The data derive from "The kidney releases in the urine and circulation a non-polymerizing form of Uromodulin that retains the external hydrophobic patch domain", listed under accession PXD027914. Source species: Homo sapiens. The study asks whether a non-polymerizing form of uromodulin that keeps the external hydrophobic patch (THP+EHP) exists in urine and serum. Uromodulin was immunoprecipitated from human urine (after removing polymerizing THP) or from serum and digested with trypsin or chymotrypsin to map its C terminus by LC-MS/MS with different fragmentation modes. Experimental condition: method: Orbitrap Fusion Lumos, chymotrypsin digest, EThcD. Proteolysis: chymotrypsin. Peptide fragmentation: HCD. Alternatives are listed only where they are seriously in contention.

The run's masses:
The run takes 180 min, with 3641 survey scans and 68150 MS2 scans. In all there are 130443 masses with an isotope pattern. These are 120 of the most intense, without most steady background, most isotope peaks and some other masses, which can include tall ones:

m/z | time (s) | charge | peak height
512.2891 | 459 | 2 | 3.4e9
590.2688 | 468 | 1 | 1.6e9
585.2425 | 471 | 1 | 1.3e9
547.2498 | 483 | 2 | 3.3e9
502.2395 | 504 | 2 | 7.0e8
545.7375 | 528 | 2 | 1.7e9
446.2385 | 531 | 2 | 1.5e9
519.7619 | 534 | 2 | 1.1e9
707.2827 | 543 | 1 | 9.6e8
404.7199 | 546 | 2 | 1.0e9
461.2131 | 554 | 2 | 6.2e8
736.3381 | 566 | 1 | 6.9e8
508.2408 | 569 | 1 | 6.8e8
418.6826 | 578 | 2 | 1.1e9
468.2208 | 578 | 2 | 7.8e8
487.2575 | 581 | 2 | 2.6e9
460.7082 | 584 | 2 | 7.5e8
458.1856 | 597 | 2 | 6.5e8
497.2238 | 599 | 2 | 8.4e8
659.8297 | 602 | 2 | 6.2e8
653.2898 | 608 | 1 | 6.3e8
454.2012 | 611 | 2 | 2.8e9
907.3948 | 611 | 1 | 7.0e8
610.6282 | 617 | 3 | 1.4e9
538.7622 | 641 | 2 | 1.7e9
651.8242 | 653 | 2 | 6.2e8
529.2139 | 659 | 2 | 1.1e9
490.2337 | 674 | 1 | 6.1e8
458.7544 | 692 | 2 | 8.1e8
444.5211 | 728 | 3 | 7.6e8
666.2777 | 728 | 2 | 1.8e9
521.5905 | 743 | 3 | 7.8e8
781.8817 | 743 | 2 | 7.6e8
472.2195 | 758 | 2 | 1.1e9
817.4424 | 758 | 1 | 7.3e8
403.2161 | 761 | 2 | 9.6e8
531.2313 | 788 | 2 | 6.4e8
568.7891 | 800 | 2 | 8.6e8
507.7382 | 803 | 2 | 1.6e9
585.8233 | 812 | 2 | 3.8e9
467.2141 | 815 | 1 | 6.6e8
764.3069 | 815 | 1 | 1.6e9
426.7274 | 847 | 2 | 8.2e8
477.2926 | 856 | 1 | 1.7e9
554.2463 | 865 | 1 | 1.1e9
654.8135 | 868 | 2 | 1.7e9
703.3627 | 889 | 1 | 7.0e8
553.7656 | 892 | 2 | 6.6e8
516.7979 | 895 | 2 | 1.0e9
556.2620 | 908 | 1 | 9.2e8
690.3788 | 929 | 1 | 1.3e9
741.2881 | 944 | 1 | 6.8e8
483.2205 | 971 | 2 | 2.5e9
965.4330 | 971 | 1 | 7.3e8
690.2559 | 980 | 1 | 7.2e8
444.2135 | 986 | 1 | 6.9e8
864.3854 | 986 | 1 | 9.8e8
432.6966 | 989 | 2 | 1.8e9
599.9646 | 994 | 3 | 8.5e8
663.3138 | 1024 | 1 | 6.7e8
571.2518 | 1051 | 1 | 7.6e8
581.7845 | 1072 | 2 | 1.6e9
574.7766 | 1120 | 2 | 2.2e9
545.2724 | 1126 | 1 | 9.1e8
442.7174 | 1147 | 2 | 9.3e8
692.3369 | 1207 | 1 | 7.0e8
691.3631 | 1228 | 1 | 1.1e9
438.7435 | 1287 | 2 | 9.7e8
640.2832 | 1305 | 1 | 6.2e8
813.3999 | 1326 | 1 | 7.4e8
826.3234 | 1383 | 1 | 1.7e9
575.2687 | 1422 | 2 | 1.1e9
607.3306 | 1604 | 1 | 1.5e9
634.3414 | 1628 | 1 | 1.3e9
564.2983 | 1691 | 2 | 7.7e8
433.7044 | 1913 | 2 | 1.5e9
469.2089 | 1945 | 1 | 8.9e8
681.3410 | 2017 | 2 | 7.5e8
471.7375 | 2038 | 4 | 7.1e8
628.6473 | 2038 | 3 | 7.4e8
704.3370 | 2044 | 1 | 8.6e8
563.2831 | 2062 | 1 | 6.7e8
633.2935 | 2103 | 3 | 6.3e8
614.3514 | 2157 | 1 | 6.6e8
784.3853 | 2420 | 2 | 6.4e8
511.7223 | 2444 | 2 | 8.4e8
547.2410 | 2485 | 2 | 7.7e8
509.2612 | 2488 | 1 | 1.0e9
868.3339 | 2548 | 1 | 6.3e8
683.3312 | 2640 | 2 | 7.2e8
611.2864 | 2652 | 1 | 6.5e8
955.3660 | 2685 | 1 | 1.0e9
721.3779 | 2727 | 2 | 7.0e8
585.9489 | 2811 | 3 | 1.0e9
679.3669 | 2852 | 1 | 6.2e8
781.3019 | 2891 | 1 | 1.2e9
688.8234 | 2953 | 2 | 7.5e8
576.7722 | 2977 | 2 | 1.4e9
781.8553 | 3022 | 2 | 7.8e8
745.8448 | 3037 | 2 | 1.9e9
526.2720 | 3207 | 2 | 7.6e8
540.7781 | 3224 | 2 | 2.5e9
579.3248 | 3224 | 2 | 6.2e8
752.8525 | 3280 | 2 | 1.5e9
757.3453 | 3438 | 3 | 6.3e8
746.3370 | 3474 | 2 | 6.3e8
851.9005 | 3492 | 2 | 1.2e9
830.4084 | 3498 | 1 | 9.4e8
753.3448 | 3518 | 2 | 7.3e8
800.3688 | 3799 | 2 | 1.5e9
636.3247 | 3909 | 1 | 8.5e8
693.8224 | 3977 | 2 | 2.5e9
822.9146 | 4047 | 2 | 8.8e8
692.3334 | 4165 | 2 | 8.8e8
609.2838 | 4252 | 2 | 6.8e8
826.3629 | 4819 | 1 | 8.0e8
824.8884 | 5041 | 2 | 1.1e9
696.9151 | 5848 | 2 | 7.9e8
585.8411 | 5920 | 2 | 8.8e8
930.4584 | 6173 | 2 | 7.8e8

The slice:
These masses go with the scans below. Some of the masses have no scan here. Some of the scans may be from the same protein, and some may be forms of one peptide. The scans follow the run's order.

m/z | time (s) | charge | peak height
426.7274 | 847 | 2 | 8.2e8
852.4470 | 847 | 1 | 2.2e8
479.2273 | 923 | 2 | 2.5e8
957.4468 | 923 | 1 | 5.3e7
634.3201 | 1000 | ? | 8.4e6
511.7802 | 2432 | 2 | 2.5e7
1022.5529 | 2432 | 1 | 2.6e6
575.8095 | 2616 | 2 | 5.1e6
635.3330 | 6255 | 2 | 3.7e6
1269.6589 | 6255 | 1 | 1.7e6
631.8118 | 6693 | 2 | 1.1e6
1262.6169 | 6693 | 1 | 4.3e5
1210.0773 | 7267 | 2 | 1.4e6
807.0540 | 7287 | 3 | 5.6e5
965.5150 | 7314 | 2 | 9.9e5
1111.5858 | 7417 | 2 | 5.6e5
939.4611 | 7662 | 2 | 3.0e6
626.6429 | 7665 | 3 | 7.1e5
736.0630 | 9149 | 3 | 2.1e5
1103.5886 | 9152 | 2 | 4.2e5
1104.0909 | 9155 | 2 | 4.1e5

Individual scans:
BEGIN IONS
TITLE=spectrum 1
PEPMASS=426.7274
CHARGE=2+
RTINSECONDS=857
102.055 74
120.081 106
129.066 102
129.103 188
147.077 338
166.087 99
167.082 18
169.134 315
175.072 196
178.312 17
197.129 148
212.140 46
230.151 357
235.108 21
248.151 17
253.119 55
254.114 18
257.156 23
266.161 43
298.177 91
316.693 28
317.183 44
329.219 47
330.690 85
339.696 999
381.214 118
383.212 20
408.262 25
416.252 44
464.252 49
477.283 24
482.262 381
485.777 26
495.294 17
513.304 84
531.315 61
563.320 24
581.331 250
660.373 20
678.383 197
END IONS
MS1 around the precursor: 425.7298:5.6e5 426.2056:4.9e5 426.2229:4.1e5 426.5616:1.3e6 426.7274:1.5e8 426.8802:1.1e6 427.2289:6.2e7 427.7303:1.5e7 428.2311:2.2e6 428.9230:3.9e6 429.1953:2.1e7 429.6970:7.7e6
Labelled peaks: y1 166.087, y2 253.119, y3 381.214, y4 482.262, y5 581.331, y6 678.383, y6²⁺ 339.696, y7²⁺ 383.212, b2 175.072, y2-H2O 235.108, y4-H2O 464.252, y5-H2O 563.320, y6-H2O 660.373, y6-H2O²⁺ 330.690, b3-H2O 254.114, a2 147.077, int PV-CO 169.134, int PV 197.129, int TK-H2O 212.140, int TK 230.151, int PVT 298.177, int TKS 317.183, int VTK 329.219, int VTKS 416.252, int PVTKS 513.304, imm. F 120.081
Best match: SSPVTKSF (0.99)

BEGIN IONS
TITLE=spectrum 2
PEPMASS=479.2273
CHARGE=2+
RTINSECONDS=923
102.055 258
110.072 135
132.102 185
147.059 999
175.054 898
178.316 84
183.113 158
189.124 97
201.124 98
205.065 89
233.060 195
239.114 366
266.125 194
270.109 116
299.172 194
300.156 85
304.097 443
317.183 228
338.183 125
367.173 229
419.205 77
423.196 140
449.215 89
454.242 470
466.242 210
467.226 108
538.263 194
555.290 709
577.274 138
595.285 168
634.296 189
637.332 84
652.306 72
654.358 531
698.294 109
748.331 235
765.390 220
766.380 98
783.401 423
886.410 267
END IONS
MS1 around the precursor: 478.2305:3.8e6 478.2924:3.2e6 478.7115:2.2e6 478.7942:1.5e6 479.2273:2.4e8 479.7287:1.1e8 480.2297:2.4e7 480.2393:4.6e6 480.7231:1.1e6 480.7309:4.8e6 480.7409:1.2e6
Labelled peaks: y1 132.102, y2 189.124, y3 317.183, y4 454.242, y5 555.290, y6 654.358, y7 783.401, y8 886.410, b2 175.054, b3 304.097, y3-H2O 299.172, y3-NH3 300.156, y5-NH3 538.263, y6-NH3 637.332, y7-H2O 765.390, y7-NH3 766.380, a2 147.059, int VT-H2O 183.113, int VT 201.124, int CE-CO 205.065, int CE 233.060, int TH 239.114, int HQ 266.125, int VTH 338.183, int THQ 367.173, int VTHQ 466.242, int EVTH 467.226, imm. E 102.055, imm. H 110.072
Best match: ACEVTHQGL (0.99)

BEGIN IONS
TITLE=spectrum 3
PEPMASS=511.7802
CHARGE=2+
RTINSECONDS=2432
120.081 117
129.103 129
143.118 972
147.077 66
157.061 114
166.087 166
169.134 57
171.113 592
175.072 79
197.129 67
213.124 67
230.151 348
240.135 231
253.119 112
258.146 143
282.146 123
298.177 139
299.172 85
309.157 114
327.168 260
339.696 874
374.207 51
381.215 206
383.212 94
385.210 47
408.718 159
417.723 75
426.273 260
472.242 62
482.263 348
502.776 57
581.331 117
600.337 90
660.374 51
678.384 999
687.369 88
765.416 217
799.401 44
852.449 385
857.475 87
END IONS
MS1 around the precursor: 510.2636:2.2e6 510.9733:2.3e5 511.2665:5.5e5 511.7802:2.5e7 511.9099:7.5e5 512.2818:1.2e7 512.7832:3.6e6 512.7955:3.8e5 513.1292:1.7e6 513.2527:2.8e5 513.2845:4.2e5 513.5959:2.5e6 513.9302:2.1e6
Against scan 1, this peptide measures about 170.11 Da heavier. Shared peaks include scan 1's y1, y2, y3, y4, y5, y6, y6²⁺ and y7²⁺.
Labelled peaks: y1 166.087, y2 253.119, y3 381.215, y4 482.263, y5 581.331, y6 678.384, y6²⁺ 339.696, y7 765.416, y7²⁺ 383.212, y8 852.449, b2 171.113, b3 258.146, b9 857.475, y6-H2O 660.374, y7-H2O²⁺ 374.207, y8-H2O²⁺ 417.723, b3-H2O 240.135, b4-H2O 327.168, a2 143.118, a3 230.151, parent-H2O²⁺ 502.776, int SS-CO 147.077, int SS-H2O 157.061, int PV-CO 169.134, int SS 175.072, int PV 197.129, int PVT 298.177, int LSSP 385.210, int PVTK 426.273, imm. F 120.081
Best match: GLSSPVTKSF (0.99)

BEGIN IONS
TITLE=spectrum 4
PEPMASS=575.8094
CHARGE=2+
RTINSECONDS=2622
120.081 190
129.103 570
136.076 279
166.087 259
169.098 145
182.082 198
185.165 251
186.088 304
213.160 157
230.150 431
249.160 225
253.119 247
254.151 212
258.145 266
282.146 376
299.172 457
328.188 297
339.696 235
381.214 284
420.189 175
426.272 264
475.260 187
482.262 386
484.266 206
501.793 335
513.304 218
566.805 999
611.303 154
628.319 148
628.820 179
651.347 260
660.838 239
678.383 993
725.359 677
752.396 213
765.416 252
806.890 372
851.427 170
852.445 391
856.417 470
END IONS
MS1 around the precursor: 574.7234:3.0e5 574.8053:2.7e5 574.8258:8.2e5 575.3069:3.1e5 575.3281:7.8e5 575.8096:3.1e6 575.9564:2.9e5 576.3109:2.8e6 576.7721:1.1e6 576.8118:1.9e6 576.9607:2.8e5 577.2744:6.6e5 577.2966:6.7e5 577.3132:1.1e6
Compared with scan 3, this peptide measures about 128.06 Da heavier. Shared peaks include that scan's y1, y2, y3, y4, y6, y6²⁺, y7 and y8. Moved by the same mass: scan 3's b2 to 299.172 (b3 here).
Labelled peaks: y1 166.087, y2 253.119, y3 381.214, y4 482.262, y6 678.383, y6²⁺ 339.696, y7 765.416, y8 852.445, b2 186.088, b3 299.172, b3-NH3 282.146, b7-H2O 651.347, b8-H2O 752.396, b10-H2O²⁺ 484.266, parent-H2O²⁺ 566.805, int TK 230.150, int GLS 258.145, int PVTK 426.272, int PVTKS 513.304, imm. F 120.081
Best match: QGLSSPVTKSF (0.99)

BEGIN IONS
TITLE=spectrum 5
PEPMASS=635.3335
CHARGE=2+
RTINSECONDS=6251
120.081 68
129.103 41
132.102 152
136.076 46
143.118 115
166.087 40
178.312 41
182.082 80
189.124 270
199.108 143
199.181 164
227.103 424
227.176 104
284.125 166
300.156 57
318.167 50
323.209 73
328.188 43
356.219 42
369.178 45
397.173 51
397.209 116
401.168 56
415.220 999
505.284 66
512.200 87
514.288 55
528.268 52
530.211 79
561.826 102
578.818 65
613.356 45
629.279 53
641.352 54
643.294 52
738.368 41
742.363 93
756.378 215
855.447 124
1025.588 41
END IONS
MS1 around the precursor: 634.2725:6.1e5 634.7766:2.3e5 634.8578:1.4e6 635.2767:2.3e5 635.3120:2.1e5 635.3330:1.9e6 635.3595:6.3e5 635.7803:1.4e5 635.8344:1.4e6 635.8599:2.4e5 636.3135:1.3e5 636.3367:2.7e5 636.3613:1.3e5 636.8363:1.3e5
Labelled peaks: y1 132.102, y2 189.124, y3 318.167, y4 415.220, y5 514.288, b2 227.176, b3 356.219, b6 641.352, b7 756.378, b8 855.447, y3-H2O 300.156, y4-H2O 397.209, b7-H2O 738.368, a2 199.181, a6 613.356, int PE-CO 199.108, int PE 227.103, int PEG 284.125, int EGVD 401.168
Best match: LIEEGVDVPEGL (0.90)

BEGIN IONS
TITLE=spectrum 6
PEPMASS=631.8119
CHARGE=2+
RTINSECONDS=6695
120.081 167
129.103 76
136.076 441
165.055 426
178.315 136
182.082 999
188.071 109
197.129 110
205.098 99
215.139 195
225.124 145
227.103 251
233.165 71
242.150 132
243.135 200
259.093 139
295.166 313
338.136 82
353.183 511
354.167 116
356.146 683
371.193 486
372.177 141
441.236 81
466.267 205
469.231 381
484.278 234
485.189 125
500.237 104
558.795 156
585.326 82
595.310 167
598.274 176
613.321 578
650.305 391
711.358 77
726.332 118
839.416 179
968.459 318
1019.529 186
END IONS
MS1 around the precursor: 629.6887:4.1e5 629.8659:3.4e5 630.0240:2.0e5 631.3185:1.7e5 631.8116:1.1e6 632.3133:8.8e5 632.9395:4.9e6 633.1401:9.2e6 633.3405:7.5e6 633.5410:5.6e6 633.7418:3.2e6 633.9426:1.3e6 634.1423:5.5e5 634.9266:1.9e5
Labelled peaks: y1 182.082, y2 295.166, y5 650.305, b2 243.135, b3 371.193, b4 484.278, b5 613.321, b7 839.416, b8 968.459, b2-H2O 225.124, b3-H2O 353.183, b3-NH3 354.167, b4-H2O 466.267, b5-H2O 595.310, a2 215.139, a5 585.326, int EP 227.103, int LQ 242.150, int EE 259.093, int EPE-H2O 338.136, int EPE 356.146, int EEL 372.177, int LEPE 469.231, int EPEE 485.189, imm. Y 136.076
Best match: ELQLEPEELY (0.99)

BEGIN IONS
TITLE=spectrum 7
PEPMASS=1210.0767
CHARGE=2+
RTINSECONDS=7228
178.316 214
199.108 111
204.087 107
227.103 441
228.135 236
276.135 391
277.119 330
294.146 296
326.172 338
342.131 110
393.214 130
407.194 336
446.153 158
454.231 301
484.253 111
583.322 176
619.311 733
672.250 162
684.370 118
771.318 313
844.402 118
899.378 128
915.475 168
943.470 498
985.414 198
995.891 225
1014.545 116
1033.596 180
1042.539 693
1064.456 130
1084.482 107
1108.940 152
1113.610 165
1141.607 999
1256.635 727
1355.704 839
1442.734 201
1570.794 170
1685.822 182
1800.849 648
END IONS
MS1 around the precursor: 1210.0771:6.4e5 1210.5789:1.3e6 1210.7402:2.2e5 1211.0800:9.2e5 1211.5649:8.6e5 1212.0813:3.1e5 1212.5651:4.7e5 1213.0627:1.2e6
Labelled peaks: y2 294.146, y3 393.214, y5 619.311, y9 1064.456, b4 484.253, b5 583.322, b6 684.370, b7 844.402, b8 943.470, b9 1042.539, b10 1141.607, b11 1256.635, b12 1355.704, b13 1442.734, b14 1570.794, b15 1685.822, b16 1800.849, y2-H2O 276.135, y2-NH3 277.119, a8 915.475, a9 1014.545, a10 1113.610, int TP 199.108, int PE 227.103, int VQ 228.135, int PEV 326.172, int DPE 342.131, int SQDD 446.153, int PEVQ 454.231
Best match: RTPEVTC[Carbamidomethyl]VVVDVSQDDPEVQF (0.99)

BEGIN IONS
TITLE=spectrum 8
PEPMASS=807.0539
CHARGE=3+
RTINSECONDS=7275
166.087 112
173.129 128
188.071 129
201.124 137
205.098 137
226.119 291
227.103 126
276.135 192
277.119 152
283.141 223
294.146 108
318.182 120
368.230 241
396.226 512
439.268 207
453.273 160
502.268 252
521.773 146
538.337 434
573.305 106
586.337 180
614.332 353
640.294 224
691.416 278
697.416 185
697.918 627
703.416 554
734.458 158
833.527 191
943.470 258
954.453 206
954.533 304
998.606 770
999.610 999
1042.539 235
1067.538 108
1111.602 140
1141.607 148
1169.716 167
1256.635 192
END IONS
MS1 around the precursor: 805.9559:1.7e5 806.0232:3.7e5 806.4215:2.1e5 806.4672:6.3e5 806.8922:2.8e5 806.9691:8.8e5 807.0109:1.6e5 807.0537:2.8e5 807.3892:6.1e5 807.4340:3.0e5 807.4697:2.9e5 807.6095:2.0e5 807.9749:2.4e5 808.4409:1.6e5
Same neutral mass as scan 7, at another charge. The peaks in common include scan 7's b8, b9, b10, b11 and y2.
Labelled peaks: y1 166.087, y2 294.146, b8 943.470, b9 1042.539, b9²⁺ 521.773, b10 1141.607, b11 1256.635, y2-H2O 276.135, y2-NH3 277.119
Best match: RTPEVTC[Carbamidomethyl]VVVDVSQDDPEVQF (0.90)

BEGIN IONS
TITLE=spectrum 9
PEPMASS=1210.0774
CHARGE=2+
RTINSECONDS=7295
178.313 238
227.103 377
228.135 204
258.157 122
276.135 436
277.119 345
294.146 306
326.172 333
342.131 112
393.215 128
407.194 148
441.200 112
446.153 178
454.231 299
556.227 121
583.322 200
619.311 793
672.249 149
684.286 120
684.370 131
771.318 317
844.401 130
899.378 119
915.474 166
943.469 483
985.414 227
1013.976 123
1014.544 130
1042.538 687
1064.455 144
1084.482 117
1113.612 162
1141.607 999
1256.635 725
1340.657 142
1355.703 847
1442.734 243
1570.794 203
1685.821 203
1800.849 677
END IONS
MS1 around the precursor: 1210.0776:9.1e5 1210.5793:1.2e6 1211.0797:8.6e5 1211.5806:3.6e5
Same neutral mass as scan 8, at another charge and at about the same time. Shared peaks include scan 8's b8, b9, b10, b11 and y2.
Labelled peaks: y2 294.146, y3 393.215, y5 619.311, y9 1064.455, b2 258.157, b5 583.322, b6 684.370, b7 844.401, b8 943.469, b9 1042.538, b10 1141.607, b11 1256.635, b12 1355.703, b13 1442.734, b14 1570.794, b15 1685.821, b16 1800.849, b18²⁺ 1013.976, y2-H2O 276.135, y2-NH3 277.119, a8 915.474, a9 1014.544, a10 1113.612, int PE 227.103, int VQ 228.135, int PEV 326.172, int DPE 342.131, int DPEV 441.200, int SQDD 446.153, int PEVQ 454.231
Best match: RTPEVTC[Carbamidomethyl]VVVDVSQDDPEVQF (0.99)

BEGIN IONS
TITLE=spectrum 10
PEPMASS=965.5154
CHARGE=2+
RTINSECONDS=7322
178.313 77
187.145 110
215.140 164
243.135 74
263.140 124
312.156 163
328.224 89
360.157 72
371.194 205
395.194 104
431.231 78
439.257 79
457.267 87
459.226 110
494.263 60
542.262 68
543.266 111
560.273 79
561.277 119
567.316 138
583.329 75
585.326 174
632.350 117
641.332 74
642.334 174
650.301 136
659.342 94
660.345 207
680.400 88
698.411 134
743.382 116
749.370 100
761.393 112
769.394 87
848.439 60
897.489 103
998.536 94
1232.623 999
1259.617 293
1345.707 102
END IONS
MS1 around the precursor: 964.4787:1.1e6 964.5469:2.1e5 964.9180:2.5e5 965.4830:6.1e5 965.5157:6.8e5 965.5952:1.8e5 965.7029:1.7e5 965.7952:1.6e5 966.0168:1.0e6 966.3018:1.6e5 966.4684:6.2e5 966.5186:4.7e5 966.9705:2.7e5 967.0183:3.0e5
Labelled peaks: y6 650.301, y7 749.370, y8 848.439, y12 1232.623, y13 1345.707, b2 215.140, b3 328.224, b4 457.267, b5 585.326, b6 698.411, b4-H2O 439.257, b5-H2O 567.316, b6-H2O 680.400, a2 187.145, int LE 243.135, int LEQ 371.194, int PGMVVV 583.329
Best match: TILEQIPGMVVVADKTSE (0.90)

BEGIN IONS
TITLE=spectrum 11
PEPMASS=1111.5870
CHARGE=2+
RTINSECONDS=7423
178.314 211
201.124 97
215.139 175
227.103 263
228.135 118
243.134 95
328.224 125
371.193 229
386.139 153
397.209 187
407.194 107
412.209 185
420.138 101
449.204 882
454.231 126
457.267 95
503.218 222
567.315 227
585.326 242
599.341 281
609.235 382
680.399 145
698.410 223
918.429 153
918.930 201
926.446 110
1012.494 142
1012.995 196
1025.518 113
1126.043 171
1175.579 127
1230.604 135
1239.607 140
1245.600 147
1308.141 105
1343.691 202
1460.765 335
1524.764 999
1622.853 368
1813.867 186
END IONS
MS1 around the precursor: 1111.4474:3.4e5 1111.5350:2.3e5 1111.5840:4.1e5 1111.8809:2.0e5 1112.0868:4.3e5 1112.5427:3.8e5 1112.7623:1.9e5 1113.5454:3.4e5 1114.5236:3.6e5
Relative to scan 10, this peptide measures about 292.14 Da heavier. Shared peaks include that scan's b2, b3, b4, b5 and b6. Moved by the same mass: that scan's y12 to 1524.764 (y14 here).
Labelled peaks: y8 926.446, y9 1025.518, y14 1524.764, b2 215.139, b3 328.224, b4 457.267, b5 585.326, b6 698.410, y14-CH4SO 1460.765, b5-H2O 567.315, b6-H2O 680.399, int LEQ 371.193
Best match: TILEQIPGM[Oxidation]VVVADKTSELY (0.90)

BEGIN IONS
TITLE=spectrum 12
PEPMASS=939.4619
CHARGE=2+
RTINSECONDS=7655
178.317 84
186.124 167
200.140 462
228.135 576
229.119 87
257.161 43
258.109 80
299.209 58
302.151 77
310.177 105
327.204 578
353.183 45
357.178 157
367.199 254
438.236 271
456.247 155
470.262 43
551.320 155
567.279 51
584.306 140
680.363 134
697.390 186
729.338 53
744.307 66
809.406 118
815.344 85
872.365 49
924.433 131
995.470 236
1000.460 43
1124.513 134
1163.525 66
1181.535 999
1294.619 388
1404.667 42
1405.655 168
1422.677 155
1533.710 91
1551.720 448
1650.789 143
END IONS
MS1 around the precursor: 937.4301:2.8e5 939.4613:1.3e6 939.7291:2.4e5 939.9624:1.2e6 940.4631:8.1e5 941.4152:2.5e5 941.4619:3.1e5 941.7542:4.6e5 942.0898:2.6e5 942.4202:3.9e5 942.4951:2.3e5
Labelled peaks: y2 310.177, y3 367.199, y4 438.236, y5 551.320, y6 680.363, y7 809.406, y8 924.433, y9 995.470, y10 1124.513, y11 1181.535, y12 1294.619, y13 1422.677, y14 1551.720, y15 1650.789, b2 228.135, b3 327.204, b4 456.247, b5 584.306, b6 697.390, y11-H2O 1163.525, y13-H2O 1404.667, y13-NH3 1405.655, y14-H2O 1533.710, b5-NH3 567.279, a2 200.140, a3 299.209, int GK 186.124, int VE 229.119, int AGK 257.161, int EQ 258.109, int VEQ 357.178, int LVEQ 470.262
Best match: NLVEQLGEADEELAGKY (0.99)

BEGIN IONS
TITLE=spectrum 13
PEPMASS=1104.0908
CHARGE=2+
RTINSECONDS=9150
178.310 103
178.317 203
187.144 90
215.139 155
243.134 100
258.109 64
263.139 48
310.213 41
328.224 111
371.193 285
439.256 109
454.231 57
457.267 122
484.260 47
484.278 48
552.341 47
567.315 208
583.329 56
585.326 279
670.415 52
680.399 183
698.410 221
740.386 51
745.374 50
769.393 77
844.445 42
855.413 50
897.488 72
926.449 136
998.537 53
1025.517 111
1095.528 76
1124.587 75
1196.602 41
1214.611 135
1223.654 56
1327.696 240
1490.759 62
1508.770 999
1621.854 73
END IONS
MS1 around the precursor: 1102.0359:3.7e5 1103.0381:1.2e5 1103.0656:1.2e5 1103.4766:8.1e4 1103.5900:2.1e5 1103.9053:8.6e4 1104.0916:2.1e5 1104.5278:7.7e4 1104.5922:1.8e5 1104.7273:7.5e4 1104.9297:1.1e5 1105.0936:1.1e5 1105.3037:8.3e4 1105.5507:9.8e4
Labelled peaks: y6 740.386, y7 855.413, y8 926.449, y9 1025.517, y10 1124.587, y11 1223.654, y14 1508.770, y15 1621.854, b2 215.139, b3 328.224, b4 457.267, b5 585.326, b6 698.410, y14-H2O 1490.759, b3-H2O 310.213, b4-H2O 439.256, b5-H2O 567.315, b6-H2O 680.399, a2 187.144, a6 670.415, int LE 243.134, int EQ 258.109, int LEQ 371.193, int PGMVV 484.260, int ILEQ 484.278, int PGMVVV 583.329
Best match: TILEQIPGMVVVADKTSELY selected as M+1 (0.99)

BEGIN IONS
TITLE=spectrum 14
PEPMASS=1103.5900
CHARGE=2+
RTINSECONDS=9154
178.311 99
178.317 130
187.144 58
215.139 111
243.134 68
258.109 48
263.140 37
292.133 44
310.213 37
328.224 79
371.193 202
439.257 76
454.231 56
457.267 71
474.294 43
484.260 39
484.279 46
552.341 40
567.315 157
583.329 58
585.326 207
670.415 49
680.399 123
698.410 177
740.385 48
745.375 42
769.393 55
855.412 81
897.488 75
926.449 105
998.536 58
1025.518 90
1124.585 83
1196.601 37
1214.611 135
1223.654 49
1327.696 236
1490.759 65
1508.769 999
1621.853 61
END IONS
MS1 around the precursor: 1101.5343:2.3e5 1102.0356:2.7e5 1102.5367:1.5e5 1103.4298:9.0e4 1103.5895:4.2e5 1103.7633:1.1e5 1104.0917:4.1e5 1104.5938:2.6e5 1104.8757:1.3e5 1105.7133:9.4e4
Compared with scan 11, this peptide measures about 15.99 Da lighter. Shared peaks include that scan's b2, b3, b4, b5, b6, y8 and y9. Shifted by that mass: scan 11's y14 to 1508.769.
Labelled peaks: y6 740.385, y7 855.412, y8 926.449, y9 1025.518, y10 1124.585, y11 1223.654, y14 1508.769, y15 1621.853, b2 215.139, b3 328.224, b4 457.267, b5 585.326, b6 698.410, y14-H2O 1490.759, b3-H2O 310.213, b4-H2O 439.257, b5-H2O 567.315, b6-H2O 680.399, a2 187.144, a6 670.415, int LE 243.134, int EQ 258.109, int LEQ 371.193, int PGMVV 484.260, int ILEQ 484.279, int PGMVVV 583.329
Best match: TILEQIPGMVVVADKTSELY (0.99)

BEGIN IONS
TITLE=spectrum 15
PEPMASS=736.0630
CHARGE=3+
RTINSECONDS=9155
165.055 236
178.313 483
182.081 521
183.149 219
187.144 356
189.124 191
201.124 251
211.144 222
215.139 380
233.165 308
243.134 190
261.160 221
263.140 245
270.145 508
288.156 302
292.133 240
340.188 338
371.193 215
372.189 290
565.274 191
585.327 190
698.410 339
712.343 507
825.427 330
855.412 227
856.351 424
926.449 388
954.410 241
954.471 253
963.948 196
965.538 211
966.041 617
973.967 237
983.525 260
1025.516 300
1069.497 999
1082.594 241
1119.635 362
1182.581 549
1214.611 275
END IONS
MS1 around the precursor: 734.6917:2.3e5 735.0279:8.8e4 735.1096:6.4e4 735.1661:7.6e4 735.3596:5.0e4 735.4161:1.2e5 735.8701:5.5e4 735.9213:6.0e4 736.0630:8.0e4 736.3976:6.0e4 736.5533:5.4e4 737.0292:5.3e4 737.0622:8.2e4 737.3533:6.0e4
The same neutral mass as scan 14, at another charge and at about the same time. Recurring here: scan 14's b2, b5, b6, y7, y8 and y9.
Labelled peaks: y1 182.081, y7 855.412, y8 926.449, y9 1025.516, b2 215.139, b5 585.327, b6 698.410, b9 983.525, b10 1082.594, a2 187.144, int LEQ 371.193
Best match: TILEQIPGMVVVADKTSELY (0.90)

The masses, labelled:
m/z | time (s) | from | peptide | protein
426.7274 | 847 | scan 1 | SSPVTKSF | Immunoglobulin kappa light chain (P0DOX7) (or a close relative)
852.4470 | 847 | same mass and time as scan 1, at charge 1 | SSPVTKSF | Immunoglobulin kappa light chain (P0DOX7) (or a close relative)
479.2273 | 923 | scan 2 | ACEVTHQGL | Immunoglobulin kappa light chain (P0DOX7) (or a close relative)
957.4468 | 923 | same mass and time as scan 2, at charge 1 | ACEVTHQGL | Immunoglobulin kappa light chain (P0DOX7) (or a close relative)
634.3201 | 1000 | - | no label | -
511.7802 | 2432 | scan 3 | GLSSPVTKSF | Immunoglobulin kappa light chain (P0DOX7) (or a close relative)
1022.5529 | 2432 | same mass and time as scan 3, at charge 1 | GLSSPVTKSF | Immunoglobulin kappa light chain (P0DOX7) (or a close relative)
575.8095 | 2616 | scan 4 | QGLSSPVTKSF | Immunoglobulin kappa light chain (P0DOX7) (or a close relative)
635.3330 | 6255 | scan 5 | LIEEGVDVPEGL | -
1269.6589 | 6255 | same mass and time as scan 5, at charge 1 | LIEEGVDVPEGL | -
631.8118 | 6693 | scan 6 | ELQLEPEELY | EEF2
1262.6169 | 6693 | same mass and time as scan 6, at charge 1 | ELQLEPEELY | EEF2
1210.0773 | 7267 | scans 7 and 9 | RTPEVTC[Carbamidomethyl]VVVDVSQDDPEVQF | -
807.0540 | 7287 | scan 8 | RTPEVTC[Carbamidomethyl]VVVDVSQDDPEVQF | -
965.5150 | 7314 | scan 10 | TILEQIPGMVVVADKTSE | PLBD2
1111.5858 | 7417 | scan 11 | TILEQIPGM[Oxidation]VVVADKTSELY | PLBD2
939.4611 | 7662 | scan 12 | NLVEQLGEADEELAGKY | RENBP
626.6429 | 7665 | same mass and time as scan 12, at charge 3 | NLVEQLGEADEELAGKY | RENBP
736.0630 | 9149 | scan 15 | TILEQIPGMVVVADKTSELY | PLBD2
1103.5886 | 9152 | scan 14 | TILEQIPGMVVVADKTSELY | PLBD2
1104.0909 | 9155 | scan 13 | TILEQIPGMVVVADKTSELY selected as M+1 | PLBD2

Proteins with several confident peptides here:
- Scans 1, 2, 3 and 4: 4 peptides of Immunoglobulin kappa light chain (P0DOX7). These scans cover residues 193-209 of its 214 residues. Each could also come from a close relative.
- Scans 10, 11, 13, 14 and 15: 2 peptides of Putative phospholipase B-like 2 (PLBD2, Q8NHP8). These scans cover residues 399-418 of its 589 residues.